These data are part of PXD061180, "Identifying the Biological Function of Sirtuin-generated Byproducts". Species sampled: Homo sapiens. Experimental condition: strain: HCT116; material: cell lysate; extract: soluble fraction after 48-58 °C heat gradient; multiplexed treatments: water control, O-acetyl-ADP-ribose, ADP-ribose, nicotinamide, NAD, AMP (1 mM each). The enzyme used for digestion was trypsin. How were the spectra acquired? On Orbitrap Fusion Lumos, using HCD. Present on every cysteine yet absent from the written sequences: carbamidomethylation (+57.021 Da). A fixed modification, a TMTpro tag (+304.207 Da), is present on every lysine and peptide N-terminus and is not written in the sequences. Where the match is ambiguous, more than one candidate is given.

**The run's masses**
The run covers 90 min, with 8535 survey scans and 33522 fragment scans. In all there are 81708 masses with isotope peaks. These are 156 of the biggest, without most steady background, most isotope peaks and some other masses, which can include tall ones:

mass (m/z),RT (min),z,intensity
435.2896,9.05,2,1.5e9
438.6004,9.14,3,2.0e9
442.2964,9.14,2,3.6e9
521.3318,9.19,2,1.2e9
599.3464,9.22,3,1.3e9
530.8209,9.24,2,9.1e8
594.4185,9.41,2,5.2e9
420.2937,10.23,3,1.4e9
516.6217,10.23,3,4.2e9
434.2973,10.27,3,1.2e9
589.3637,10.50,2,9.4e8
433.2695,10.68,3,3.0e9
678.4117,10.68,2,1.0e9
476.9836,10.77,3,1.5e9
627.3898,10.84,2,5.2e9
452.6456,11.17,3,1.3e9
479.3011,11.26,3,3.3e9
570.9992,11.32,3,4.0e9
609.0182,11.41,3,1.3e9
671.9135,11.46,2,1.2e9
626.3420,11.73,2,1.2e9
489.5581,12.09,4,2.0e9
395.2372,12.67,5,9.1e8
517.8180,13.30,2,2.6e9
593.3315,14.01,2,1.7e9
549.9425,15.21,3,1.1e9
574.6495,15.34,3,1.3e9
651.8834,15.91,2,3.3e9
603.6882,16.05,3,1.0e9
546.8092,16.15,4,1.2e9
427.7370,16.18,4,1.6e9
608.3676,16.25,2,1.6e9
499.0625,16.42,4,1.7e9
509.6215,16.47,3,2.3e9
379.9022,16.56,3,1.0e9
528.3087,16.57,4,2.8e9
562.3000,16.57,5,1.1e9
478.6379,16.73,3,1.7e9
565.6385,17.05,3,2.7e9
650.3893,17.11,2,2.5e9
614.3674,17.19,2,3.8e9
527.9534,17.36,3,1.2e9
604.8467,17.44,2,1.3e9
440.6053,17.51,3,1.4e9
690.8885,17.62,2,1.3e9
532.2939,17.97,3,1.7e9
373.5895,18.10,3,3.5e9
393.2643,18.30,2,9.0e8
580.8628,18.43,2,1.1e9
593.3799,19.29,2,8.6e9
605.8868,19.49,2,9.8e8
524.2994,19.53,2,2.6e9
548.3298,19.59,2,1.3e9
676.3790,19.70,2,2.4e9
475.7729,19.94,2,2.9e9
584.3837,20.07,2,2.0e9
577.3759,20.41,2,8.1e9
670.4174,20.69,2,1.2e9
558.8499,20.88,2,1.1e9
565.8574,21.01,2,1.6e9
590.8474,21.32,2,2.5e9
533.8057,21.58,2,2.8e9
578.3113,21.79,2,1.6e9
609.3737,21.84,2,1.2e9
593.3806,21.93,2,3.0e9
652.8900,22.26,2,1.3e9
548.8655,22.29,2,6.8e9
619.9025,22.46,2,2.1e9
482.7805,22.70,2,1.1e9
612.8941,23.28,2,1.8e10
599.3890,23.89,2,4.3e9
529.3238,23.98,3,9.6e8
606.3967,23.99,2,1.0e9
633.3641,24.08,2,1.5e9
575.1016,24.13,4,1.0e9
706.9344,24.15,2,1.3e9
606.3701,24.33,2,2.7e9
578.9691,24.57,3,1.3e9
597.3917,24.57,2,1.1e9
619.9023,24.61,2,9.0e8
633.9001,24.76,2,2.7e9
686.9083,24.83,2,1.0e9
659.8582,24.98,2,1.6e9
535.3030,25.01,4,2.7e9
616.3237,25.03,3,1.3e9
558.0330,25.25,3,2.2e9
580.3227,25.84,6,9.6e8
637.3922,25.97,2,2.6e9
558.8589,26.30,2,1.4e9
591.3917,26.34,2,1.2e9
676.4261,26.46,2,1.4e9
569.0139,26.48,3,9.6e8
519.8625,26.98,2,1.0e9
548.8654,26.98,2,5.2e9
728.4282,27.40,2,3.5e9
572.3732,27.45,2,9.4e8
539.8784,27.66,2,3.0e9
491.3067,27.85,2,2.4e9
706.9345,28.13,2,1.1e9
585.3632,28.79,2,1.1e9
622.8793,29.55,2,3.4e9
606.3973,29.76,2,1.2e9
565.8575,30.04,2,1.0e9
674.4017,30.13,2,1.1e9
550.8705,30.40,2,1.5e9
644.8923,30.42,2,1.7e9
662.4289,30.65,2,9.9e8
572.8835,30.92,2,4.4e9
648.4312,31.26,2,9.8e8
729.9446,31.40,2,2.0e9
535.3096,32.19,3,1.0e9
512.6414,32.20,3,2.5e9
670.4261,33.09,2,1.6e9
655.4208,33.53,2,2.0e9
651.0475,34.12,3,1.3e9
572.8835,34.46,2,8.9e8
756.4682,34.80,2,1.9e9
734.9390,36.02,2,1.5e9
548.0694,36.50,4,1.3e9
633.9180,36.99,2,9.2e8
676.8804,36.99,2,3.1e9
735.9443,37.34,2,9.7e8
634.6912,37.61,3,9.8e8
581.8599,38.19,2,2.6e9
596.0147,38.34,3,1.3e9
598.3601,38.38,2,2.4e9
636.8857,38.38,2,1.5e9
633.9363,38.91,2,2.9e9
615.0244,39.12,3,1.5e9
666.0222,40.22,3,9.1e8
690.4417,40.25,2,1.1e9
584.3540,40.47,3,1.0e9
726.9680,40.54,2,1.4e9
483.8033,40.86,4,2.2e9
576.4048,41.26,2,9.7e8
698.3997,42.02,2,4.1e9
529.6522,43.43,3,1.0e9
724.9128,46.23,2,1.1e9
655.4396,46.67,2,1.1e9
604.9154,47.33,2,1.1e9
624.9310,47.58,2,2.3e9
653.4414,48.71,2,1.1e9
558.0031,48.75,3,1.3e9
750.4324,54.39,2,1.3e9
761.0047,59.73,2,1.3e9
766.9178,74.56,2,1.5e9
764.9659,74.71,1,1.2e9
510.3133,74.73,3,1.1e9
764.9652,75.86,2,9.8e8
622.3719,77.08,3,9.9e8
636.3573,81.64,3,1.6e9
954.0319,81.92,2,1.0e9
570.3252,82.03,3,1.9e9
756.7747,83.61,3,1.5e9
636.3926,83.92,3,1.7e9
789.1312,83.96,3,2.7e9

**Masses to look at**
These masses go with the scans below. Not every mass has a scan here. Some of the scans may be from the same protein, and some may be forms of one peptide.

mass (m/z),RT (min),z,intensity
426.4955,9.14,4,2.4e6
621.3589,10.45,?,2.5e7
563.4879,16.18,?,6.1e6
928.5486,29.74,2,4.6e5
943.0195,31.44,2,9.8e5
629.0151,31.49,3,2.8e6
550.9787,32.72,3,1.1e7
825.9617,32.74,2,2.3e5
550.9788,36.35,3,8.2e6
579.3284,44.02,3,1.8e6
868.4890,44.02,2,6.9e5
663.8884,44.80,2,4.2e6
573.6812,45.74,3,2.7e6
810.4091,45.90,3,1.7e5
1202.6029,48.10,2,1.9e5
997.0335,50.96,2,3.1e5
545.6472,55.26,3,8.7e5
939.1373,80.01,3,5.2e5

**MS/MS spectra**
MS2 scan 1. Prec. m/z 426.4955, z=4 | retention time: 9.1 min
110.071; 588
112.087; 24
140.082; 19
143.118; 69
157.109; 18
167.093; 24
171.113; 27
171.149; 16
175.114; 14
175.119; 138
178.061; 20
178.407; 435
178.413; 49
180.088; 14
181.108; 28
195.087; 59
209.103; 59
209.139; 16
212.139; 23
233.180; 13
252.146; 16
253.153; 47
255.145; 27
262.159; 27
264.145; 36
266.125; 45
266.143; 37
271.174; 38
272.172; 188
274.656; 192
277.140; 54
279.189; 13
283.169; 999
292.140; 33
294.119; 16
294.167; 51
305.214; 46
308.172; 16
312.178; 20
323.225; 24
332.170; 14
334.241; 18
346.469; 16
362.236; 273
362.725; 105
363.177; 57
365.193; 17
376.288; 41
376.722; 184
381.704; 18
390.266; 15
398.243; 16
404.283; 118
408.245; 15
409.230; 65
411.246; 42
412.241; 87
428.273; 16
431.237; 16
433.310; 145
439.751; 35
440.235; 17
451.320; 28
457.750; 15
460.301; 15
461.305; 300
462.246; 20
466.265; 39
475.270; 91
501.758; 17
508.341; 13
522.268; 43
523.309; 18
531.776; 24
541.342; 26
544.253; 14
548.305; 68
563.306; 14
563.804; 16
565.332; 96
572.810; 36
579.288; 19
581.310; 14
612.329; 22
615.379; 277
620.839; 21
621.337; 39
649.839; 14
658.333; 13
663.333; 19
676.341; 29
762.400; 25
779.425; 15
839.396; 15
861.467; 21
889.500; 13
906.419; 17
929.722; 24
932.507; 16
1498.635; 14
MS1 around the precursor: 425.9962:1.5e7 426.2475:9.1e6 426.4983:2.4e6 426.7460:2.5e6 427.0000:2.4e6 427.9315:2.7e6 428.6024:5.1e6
Potential peptides:
  GVPGHAVVDHRPR selected as M+2 0.90
Source protein: RNA-binding protein 26 (RBM26, Q5T8P6)
Peak labels:
imm(H) 110.071
imm(R-NH3) 112.087
int. AV-CO 143.118
y1-H2O 157.109
int. GH-CO 167.093
int. AV 171.113
y1 175.119
int. HA-CO 181.108
int. GH 195.087
int. HA 209.103
y2-NH3 255.145
int. GHA 266.125
y2 272.172
y4-NH3++ 274.656
y4++ 283.169
int. PGH 292.140
int. HR 294.167
whole tag 305.214
int. HAV 308.172
y5-NH3++ 332.170
a1 334.241
b1 362.236
int. PGHA 363.177
int. GHAV 365.193
b5++ 376.722
y6-NH3++ 381.704
y3-NH3 411.246
b6++ 412.241
y3 428.273
y7-NH3++ 431.237
a2 433.310
y7++ 439.751
b2 461.305
int. PGHAV 462.246
y8-H2O++ 466.265
y8++ 475.270
y4-NH3 548.305
y10-H2O++ 563.306
y10-H2O++ M+1 563.804
y4 565.332
y11-NH3++ 612.329
b4 615.379
y11++ 620.839
y11++ M+1 621.337
y5-NH3 663.333
y6-NH3 762.400
y6 779.425
y7-NH3 861.467
y8-NH3 932.507

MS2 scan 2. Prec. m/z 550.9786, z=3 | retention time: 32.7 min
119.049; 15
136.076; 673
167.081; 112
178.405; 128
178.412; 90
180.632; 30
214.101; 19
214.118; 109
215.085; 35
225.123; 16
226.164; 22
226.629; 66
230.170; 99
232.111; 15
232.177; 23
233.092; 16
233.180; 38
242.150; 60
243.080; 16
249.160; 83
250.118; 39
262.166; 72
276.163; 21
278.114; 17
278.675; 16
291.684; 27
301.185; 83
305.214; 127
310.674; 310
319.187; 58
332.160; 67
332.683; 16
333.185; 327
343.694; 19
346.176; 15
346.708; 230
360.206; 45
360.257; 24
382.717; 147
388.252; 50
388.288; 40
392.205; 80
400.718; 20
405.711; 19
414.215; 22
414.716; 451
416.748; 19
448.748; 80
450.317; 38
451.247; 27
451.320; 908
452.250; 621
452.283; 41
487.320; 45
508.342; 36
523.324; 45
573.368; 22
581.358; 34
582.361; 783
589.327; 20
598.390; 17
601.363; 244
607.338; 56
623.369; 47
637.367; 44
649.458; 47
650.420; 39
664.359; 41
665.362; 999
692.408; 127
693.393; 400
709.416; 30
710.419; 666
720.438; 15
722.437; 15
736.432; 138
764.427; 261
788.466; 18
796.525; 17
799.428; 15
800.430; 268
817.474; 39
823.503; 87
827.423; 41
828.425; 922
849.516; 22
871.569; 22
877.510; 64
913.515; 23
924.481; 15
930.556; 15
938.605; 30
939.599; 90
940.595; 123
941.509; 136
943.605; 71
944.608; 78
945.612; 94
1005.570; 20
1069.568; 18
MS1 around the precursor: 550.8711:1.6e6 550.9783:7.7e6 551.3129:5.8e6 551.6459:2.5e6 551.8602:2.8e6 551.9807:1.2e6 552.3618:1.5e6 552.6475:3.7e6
Potential peptides:
  M(ox)VNYIQMK 0.99
Source protein: Twinfilin-2 (TWF2, Q6IBS0)
Peak labels:
imm(Y) 136.076
int. VN 214.118
y1++ 226.164
int. IQ 242.150
int. NY-CO 250.118
int. NY 278.114
y2++ 291.684
whole tag 305.214
y1 451.320
b1 452.250
b2-CH4SO 487.320
a2 523.324
y2 582.361
b3-CH4SO 601.363
a3 637.367
b3 665.362
y3-H2O 692.408
y3-NH3 693.393
y3 710.419
b4-CH4SO 764.427
a4 800.430
y4 823.503
b4 828.425
b5-CH4SO 877.510
a5 913.515
b5-NH3 924.481
b5 941.509
b6-CH4SO 1005.570
b6 1069.568

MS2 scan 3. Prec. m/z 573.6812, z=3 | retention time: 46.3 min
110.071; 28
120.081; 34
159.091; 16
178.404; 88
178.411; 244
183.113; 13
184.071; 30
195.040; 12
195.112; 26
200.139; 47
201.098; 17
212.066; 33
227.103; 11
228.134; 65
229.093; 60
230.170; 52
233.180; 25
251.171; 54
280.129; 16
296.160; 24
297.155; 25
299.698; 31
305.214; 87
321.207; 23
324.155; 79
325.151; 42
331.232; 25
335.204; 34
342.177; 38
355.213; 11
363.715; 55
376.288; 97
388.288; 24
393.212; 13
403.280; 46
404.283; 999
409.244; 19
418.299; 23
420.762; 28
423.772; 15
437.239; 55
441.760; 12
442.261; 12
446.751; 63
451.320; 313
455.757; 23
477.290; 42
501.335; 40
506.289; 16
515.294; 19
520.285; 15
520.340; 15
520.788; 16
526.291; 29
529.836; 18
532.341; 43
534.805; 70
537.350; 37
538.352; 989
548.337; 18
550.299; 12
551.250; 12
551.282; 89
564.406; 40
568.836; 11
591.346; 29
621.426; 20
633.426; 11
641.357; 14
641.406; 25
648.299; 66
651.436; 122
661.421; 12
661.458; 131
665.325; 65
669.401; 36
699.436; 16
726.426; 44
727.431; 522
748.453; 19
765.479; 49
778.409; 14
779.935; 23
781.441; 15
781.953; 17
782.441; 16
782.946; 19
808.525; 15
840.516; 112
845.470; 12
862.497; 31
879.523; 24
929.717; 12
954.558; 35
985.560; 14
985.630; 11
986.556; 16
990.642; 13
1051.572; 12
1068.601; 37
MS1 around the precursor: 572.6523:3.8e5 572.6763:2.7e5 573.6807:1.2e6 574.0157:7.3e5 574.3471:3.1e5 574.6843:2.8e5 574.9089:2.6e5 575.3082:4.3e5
Potential peptides:
  VPPELNNISK 0.99
Source protein: RNA-binding protein 26 (RBM26, Q5T8P6)
Peak labels:
int. PP 195.112
int. LN-CO 200.139
int. NN-CO 201.098
int. PE 227.103
int. LN 228.134
int. NN 229.093
whole tag 305.214
int. PPE 324.155
int. LNN 342.177
a1 376.288
b1 404.283
int. PPEL 437.239
y1 451.320
b2 501.335
y2-H2O 520.340
y2 538.352
int. PPELN 551.282
y3-H2O 633.426
y3 651.436
int. PPELNN 665.325
a4 699.436
b4 727.431
y4-NH3 748.453
y4 765.479
b5 840.516
y5-NH3 862.497
y5 879.523
b6 954.558
b7-NH3 1051.572
b7 1068.601

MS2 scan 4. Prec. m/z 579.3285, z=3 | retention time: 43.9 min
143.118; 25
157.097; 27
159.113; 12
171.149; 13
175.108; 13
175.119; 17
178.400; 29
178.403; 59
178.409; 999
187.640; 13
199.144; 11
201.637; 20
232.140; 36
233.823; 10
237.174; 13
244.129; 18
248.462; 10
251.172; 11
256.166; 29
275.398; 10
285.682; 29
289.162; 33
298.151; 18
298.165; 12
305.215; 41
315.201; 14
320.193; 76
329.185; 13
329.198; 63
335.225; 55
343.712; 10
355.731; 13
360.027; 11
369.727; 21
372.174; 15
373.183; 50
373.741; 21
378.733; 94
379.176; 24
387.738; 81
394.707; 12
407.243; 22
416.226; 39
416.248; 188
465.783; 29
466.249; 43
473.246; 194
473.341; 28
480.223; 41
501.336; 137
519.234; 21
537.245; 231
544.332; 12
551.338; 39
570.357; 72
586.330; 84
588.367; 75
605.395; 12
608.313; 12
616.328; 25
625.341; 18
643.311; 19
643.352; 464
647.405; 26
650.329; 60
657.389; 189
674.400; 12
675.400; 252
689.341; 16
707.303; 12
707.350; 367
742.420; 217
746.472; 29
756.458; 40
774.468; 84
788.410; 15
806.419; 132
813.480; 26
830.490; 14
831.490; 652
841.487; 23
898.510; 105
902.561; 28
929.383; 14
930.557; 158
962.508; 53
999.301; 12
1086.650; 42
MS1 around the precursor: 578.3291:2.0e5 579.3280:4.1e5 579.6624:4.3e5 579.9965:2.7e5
Potential peptides:
  PVSSVGVVGLGTM(ox)GR 0.99
Source protein: Peroxisomal bifunctional enzyme (EHHADH, Q08426)
Peak labels:
int. VG 157.097
int. VV-CO 171.149
y1 175.119
int. VV 199.144
y2 232.140
int. SVG 244.129
int. VGV 256.166
whole tag 305.215
y3 379.176
y8-H2O++ 394.707
y4-CH4SO 416.226
y10-NH3++ 473.246
a2 473.341
y4 480.223
b2 501.336
y5-H2O 519.234
y5 537.245
b3-H2O 570.357
y6-CH4SO 586.330
b3 588.367
y7-CH4SO 643.352
a4 647.405
y6 650.329
b4-H2O 657.389
b4 675.400
y7-H2O 689.341
y7 707.350
y8-CH4SO 742.420
a5 746.472
b5-H2O 756.458
b5 774.468
y8-H2O 788.410
y8 806.419
b6-H2O 813.480
b6 831.490
y9-CH4SO 841.487
y10-CH4SO 898.510
a7 902.561
b7 930.557
y10 962.508
b9 1086.650

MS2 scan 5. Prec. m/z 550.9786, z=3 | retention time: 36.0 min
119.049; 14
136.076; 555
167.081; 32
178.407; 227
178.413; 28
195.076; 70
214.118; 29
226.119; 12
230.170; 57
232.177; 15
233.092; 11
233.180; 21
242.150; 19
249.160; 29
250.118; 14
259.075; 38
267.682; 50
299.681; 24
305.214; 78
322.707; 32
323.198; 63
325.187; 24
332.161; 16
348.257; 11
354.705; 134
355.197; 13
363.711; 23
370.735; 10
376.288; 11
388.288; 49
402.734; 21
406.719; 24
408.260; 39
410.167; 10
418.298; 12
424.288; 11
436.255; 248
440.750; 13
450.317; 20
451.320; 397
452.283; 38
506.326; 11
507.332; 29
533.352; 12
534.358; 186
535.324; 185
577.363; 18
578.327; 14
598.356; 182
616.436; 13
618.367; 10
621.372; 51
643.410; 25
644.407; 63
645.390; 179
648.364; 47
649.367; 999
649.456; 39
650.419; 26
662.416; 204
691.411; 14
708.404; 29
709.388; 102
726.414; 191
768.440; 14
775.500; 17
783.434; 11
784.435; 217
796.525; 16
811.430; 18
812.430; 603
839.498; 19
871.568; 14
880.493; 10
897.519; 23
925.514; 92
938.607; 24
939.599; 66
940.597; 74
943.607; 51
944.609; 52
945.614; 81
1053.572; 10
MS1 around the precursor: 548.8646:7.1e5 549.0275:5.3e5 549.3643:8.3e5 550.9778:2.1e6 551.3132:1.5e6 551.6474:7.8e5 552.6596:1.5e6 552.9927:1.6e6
Potential peptides:
  MVNYIQM(ox)K 0.99
Source protein: Twinfilin-2 (TWF2, Q6IBS0)
Peak labels:
imm(Y) 136.076
int. VN 214.118
int. IQ 242.150
y2-CH4SO++ 267.682
y2++ 299.681
whole tag 305.214
y3-NH3++ 355.197
y3++ 363.711
a1 408.260
b1 436.255
y1 451.320
a2 507.332
y2-CH4SO 534.358
b2 535.324
y2 598.356
a3 621.372
b3 649.367
y3-CH4SO 662.416
y3-H2O 708.404
y3-NH3 709.388
y3 726.414
y4-CH4SO 775.500
a4 784.435
b4 812.430
y4 839.498
a5 897.519
b5 925.514
b6 1053.572

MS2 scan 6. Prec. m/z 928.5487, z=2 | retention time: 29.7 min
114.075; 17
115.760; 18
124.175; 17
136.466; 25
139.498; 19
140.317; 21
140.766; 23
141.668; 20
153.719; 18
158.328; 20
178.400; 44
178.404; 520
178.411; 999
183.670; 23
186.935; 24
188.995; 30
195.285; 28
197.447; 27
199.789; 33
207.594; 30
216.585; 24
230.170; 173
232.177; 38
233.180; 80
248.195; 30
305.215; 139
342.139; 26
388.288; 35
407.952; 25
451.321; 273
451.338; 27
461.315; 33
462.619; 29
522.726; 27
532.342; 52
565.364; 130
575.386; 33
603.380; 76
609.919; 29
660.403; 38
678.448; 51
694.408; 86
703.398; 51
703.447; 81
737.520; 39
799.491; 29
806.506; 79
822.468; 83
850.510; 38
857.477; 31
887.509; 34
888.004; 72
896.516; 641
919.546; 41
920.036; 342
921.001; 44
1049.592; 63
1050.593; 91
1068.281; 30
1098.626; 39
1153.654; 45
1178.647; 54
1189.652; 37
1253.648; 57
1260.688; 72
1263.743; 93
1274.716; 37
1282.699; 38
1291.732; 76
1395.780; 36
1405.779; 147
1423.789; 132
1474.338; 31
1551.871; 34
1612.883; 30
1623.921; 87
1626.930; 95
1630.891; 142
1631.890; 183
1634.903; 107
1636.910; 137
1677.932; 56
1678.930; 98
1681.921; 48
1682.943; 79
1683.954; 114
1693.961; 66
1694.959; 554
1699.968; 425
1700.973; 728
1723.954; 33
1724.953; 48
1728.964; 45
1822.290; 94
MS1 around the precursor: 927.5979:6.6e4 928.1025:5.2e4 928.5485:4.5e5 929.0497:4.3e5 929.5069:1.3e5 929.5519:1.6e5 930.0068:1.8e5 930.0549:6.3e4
Potential peptides:
  RIEFAEQINK 0.99
Source protein: Pinin (PNN, Q9H307)
Peak labels:
whole tag 305.215
y1 451.321
b1 461.315
y2 565.364
y3 678.448
b9++ 703.398
b3 703.447
y4 806.506
b4 850.510
p-H2O++ 919.546
p-NH3++ 920.036
b6 1050.593
y7 1153.654
b7 1178.647
a8 1263.743
b8-NH3 1274.716
y8 1282.699
b8 1291.732
y9 1395.780
b9 1405.779

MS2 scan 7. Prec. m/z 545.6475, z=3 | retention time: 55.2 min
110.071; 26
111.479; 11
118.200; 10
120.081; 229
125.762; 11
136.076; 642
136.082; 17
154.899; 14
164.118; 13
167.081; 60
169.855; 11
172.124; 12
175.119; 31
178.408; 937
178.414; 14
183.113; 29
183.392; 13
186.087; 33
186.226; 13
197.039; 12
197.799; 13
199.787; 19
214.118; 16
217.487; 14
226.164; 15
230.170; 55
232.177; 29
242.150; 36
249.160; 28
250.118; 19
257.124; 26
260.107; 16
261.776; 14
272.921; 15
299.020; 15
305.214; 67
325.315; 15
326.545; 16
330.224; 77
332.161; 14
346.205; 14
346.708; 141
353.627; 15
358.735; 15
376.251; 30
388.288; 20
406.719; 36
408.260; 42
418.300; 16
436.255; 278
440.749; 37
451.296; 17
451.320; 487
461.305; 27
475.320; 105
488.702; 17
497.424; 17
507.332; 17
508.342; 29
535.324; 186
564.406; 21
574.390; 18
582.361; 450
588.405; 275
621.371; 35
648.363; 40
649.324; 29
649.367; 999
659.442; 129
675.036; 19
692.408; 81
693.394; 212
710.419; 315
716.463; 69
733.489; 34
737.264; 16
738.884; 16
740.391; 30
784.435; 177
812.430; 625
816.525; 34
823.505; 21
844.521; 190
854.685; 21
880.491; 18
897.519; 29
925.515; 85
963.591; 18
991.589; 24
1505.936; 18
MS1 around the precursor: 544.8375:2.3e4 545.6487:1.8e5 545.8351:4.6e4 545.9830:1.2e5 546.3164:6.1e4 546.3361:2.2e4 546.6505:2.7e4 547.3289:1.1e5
Relative to scan 2, this peptide measures about 15.99 Da lighter. Shared peaks include that scan's y1, y1++, y2, y3 and y4. Shifted by that mass: that scan's b1 to 436.255, b3 to 649.367, b4 to 812.430, b5 to 925.515.
Potential peptides:
  MVNYIQMK 0.99
Source protein: Twinfilin-2 (TWF2, Q6IBS0)
Peak labels:
imm(Y) 136.076
int. VN 214.118
y1++ 226.164
int. IQ 242.150
int. QM 260.107
whole tag 305.214
a1 408.260
b1 436.255
y1 451.320
a2 507.332
b2 535.324
y2 582.361
a3 621.371
b3 649.367
y3-H2O 692.408
y3-NH3 693.394
y3 710.419
a4 784.435
b4 812.430
y4 823.505
a5 897.519
b5 925.515

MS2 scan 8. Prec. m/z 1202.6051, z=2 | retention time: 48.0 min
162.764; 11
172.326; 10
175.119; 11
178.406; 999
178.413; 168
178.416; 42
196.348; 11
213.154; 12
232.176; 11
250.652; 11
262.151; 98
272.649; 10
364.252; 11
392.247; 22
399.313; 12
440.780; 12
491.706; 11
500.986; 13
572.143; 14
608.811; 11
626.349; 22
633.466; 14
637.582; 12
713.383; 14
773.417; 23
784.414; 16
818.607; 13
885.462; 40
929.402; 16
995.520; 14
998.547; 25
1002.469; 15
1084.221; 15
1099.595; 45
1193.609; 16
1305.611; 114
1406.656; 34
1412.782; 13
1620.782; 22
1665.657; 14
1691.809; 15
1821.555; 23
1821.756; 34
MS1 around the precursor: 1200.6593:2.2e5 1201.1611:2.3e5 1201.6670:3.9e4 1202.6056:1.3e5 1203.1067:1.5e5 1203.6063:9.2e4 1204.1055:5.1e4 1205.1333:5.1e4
Potential peptides:
  SFSSATLTPSSTCPSLVDSR 0.99
Source protein: Kinesin-like protein KIF1B (KIF1B, O60333)
Peak labels:
y1 175.119
y2 262.151
a1 364.252
b1 392.247
b3 626.349
b4 713.383
y7 773.417
b5 784.414
b6 885.462
b7 998.547
b8 1099.595
p-H2O++ 1193.609
y12 1305.611
y13 1406.656
y15 1620.782
y16 1691.809

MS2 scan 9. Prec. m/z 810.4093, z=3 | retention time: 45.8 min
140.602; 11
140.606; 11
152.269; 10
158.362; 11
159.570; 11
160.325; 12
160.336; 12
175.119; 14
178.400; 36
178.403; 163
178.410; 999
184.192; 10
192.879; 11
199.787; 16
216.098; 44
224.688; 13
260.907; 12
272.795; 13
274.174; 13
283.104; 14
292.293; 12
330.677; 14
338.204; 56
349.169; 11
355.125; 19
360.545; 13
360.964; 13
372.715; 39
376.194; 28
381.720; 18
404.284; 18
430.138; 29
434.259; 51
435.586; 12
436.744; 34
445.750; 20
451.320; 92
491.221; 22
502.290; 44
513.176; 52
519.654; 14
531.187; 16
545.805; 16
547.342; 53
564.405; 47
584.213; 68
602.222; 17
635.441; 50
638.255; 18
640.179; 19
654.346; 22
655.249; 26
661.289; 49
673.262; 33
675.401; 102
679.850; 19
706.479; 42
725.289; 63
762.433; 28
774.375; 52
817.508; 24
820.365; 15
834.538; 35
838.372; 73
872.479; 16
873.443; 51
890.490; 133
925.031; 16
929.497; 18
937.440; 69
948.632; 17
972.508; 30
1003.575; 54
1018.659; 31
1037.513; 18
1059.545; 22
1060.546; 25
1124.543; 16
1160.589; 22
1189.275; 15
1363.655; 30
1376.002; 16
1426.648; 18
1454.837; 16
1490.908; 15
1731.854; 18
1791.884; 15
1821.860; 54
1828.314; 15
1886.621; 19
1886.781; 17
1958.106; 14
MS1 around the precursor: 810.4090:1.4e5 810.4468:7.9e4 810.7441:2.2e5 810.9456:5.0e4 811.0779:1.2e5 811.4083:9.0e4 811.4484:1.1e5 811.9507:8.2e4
Potential peptides:
  ELQSQISDTSVVLSM(ox)DNSR 0.99
Source protein: Keratin, type II cytoskeletal 8 (KRT8, P05787) (or a close relative)
Peak labels:
y1 175.119
y3 376.194
b1 434.259
y4 491.221
b2 547.342
y5 638.255
y6-CH4SO 661.289
b3 675.401
y6 725.289
b4 762.433
y7-CH4SO 774.375
y7-H2O 820.365
y7 838.372
b5-H2O 872.479
y8-CH4SO 873.443
b5 890.490
y8 937.440
y9-CH4SO 972.508
b6 1003.575
y10-CH4SO 1059.545
y10-CH4SO M+1 1060.546
y11-CH4SO 1160.589
y13 1426.648

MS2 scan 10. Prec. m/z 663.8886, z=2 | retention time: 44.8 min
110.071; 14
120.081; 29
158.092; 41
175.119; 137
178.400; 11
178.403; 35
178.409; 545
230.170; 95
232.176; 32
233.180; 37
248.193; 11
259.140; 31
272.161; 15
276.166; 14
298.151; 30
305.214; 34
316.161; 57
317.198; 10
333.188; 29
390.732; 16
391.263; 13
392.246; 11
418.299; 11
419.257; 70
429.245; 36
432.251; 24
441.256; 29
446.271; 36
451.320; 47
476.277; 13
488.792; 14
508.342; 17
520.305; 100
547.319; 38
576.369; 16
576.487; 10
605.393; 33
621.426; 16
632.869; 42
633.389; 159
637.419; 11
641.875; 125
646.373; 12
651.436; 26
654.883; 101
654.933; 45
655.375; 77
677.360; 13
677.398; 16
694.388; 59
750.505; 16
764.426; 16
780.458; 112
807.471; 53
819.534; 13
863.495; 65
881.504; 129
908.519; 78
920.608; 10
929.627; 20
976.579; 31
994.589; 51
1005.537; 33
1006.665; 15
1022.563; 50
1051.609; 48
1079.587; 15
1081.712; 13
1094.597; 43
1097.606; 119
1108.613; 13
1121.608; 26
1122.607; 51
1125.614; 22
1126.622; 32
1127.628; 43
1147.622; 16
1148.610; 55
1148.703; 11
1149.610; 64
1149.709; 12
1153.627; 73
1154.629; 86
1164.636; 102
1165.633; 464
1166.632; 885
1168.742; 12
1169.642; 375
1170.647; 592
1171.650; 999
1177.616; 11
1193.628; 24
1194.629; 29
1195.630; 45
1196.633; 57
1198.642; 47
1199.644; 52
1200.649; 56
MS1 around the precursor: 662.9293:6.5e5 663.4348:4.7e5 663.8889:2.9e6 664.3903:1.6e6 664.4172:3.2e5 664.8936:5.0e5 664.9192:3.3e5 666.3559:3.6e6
Potential peptides:
  NTIFTLGTR 0.99
Source protein: Vacuolar protein sorting-associated protein 52 homolog (VPS52, Q8N1B4)
Peak labels:
imm(F) 120.081
y1-NH3 158.092
y1 175.119
y2-NH3 259.140
int. TLG 272.161
y2 276.166
whole tag 305.214
y3-NH3 316.161
y3 333.188
a1 391.263
b1 419.257
y4-NH3 429.245
y4 446.271
b2 520.305
y5 547.319
a3 605.393
b3 633.389
p-H2O++ 654.883
p-NH3++ 655.375
y6-NH3 677.360
y6 694.388
b4 780.458
y7 807.471
b5-H2O 863.495
b5 881.504
y8 908.519
b6-H2O 976.579
b6 994.589
b7 1051.609

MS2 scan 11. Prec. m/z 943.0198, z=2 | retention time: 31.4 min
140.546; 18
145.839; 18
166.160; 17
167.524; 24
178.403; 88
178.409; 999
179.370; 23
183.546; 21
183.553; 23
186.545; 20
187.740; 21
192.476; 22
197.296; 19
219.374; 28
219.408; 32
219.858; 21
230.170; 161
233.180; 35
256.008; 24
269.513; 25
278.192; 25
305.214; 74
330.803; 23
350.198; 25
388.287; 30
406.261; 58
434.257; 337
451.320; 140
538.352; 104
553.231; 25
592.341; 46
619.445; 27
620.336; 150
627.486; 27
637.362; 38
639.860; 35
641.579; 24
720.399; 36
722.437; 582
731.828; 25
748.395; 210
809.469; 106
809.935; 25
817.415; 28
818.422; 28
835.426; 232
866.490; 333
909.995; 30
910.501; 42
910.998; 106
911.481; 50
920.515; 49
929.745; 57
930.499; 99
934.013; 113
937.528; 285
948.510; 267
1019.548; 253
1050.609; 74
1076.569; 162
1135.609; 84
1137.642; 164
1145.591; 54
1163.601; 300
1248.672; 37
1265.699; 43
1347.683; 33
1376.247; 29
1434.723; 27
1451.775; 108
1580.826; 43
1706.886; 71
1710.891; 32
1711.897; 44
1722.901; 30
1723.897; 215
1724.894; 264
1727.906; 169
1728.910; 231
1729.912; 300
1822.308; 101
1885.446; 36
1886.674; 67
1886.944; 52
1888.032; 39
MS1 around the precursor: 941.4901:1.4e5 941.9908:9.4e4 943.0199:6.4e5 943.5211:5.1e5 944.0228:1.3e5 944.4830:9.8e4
Potential peptides:
  EWQSLAGSPSSK 0.99
Source protein: Peroxisomal bifunctional enzyme (EHHADH, Q08426)
Peak labels:
whole tag 305.214
a1 406.261
b1 434.257
y1 451.320
y2 538.352
a2 592.341
b2 620.336
a3 720.399
y4 722.437
b3 748.395
y5 809.469
b4-H2O 817.415
b4-H2O M+1 818.422
b4 835.426
y6 866.490
a5 920.515
b5-H2O 930.499
p-H2O++ 934.013
y7 937.528
b5 948.510
b6 1019.548
y8 1050.609
b7 1076.569
a8 1135.609
y9 1137.642
b8-H2O 1145.591
b8 1163.601
y10-NH3 1248.672
y10 1265.699
b10 1347.683
b11 1434.723
y11 1451.775

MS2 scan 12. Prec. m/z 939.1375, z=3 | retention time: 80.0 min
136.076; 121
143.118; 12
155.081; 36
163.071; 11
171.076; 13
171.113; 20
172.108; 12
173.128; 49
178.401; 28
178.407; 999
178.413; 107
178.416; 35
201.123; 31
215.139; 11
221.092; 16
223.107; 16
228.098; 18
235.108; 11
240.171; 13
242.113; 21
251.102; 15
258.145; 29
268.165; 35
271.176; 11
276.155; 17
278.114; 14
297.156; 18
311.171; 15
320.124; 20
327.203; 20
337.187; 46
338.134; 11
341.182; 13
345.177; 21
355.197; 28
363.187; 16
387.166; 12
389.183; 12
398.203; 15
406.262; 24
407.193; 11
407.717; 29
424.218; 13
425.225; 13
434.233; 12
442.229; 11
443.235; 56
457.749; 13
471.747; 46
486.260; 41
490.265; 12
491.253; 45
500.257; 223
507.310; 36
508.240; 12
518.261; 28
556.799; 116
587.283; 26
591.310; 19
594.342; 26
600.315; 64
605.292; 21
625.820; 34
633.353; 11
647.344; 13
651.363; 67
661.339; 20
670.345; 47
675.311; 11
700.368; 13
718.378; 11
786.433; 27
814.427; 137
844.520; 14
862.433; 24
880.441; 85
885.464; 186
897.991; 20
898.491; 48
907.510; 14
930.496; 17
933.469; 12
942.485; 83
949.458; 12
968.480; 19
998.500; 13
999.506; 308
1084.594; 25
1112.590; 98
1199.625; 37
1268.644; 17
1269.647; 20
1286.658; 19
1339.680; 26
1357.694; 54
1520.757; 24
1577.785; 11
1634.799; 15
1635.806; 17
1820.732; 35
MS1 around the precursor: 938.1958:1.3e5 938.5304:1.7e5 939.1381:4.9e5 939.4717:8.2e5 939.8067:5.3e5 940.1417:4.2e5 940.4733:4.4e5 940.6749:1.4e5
Potential peptides:
  TTSGYAGGLSSAYGGLTSPGLSYSLGS 0.99
Source protein: Keratin, type II cytoskeletal 8 (KRT8, P05787) (or a close relative)
Peak labels:
imm(Y) 136.076
y2 163.071
int. SPG 242.113
y3-H2O 258.145
int. PGL 268.165
y3 276.155
int. YGG 278.114
int. SYS-H2O 320.124
int. SYS 338.134
y4-H2O 345.177
int. SPGL 355.197
y4 363.187
b1 406.262
b2 507.310
y5-H2O 508.240
int. PGLSY 518.261
b3 594.342
int. PGLSYS 605.292
b4-H2O 633.353
b4 651.363
a5 786.433
b5 814.427
y9-H2O 862.433
y9 880.441
b6 885.464
p-NH3+++ 933.469
b7 942.485
y10-H2O 949.458
b8 999.506
a9 1084.594
b9 1112.590
b10 1199.625
b11-H2O 1268.644
b11-H2O M+1 1269.647
b11 1286.658
b12-H2O 1339.680
b12 1357.694
b13 1520.757
b14 1577.785
b15 1634.799
b15 M+1 1635.806

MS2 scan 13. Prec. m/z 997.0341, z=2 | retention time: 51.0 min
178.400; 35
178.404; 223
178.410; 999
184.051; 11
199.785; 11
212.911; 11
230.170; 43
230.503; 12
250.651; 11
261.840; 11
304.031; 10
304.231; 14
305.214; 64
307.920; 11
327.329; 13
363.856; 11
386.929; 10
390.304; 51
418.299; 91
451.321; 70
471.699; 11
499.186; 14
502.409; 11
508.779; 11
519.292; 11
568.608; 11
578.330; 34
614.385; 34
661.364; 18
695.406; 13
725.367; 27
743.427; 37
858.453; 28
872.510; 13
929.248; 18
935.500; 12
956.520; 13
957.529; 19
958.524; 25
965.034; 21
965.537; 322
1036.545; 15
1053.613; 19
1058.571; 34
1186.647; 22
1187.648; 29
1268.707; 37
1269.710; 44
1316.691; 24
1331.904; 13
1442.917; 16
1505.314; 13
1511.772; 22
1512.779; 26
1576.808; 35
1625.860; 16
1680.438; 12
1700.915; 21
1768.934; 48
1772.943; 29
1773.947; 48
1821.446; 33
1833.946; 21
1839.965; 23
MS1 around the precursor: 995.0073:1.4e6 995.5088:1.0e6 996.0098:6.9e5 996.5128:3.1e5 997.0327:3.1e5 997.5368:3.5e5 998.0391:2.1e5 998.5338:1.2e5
Potential peptides:
  ICM(ox)PLTVDEYK 0.99
Source protein: Cytoplasmic phosphatidylinositol transfer protein 1 (PITPNC1, Q9UKF7)
Peak labels:
whole tag 305.214
a1 390.304
b1 418.299
y1 451.321
b2 578.330
y2 614.385
b3-CH4SO 661.364
b3 725.367
y3 743.427
y4 858.453
b5 935.500
y5 957.529
p-CH4SO++ 965.034
b6 1036.545
y6 1058.571
b8-CH4SO 1186.647
b8-CH4SO M+1 1187.648
y8 1268.707
y8 M+1 1269.710
y10-CH4SO 1511.772
y10-CH4SO M+1 1512.779

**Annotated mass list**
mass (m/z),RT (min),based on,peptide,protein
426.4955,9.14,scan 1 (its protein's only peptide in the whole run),GVPGHAVVDHRPR selected as M+2,RBM26 (rests on one peptide)
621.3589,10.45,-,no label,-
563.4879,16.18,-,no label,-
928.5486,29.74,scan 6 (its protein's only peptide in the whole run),RIEFAEQINK,PNN (rests on one peptide)
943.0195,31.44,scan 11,EWQSLAGSPSSK,EHHADH
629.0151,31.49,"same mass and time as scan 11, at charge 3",EWQSLAGSPSSK,EHHADH
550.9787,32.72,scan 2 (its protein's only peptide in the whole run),M(ox)VNYIQMK,TWF2 (rests on one peptide)
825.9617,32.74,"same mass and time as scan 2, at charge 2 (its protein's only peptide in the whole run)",M(ox)VNYIQMK,TWF2 (rests on one peptide)
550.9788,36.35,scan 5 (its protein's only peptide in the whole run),MVNYIQM(ox)K,TWF2 (rests on one peptide)
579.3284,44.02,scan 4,PVSSVGVVGLGTM(ox)GR,EHHADH
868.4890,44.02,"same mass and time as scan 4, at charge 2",PVSSVGVVGLGTM(ox)GR,EHHADH
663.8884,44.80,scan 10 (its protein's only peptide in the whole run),NTIFTLGTR,VPS52 (rests on one peptide)
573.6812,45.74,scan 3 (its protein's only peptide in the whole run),VPPELNNISK,RBM26 (rests on one peptide)
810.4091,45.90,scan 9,ELQSQISDTSVVLSM(ox)DNSR,KRT8 (or a close relative)
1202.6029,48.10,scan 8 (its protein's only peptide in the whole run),SFSSATLTPSSTCPSLVDSR,KIF1B (rests on one peptide)
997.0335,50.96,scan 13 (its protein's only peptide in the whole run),ICM(ox)PLTVDEYK,PITPNC1 (rests on one peptide)
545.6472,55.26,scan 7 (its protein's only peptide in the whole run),MVNYIQMK,TWF2 (rests on one peptide)
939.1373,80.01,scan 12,TTSGYAGGLSSAYGGLTSPGLSYSLGS,KRT8 (or a close relative)

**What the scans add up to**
- Scans 1 and 3: 2 peptides of RNA-binding protein 26 (RBM26, Q5T8P6). These scans cover residues 539-548 and 879-891 of its 1007 residues.
- Scans 4 and 11: 2 peptides of Peroxisomal bifunctional enzyme (EHHADH, Q08426). These scans cover residues 296-310 and 711-722 of its 723 residues.
- Scans 9 and 12: 2 peptides of Keratin, type II cytoskeletal 8 (KRT8, P05787). These scans cover residues 234-252 and 415-441 of its 483 residues. 1 of the peptides could also come from a close relative.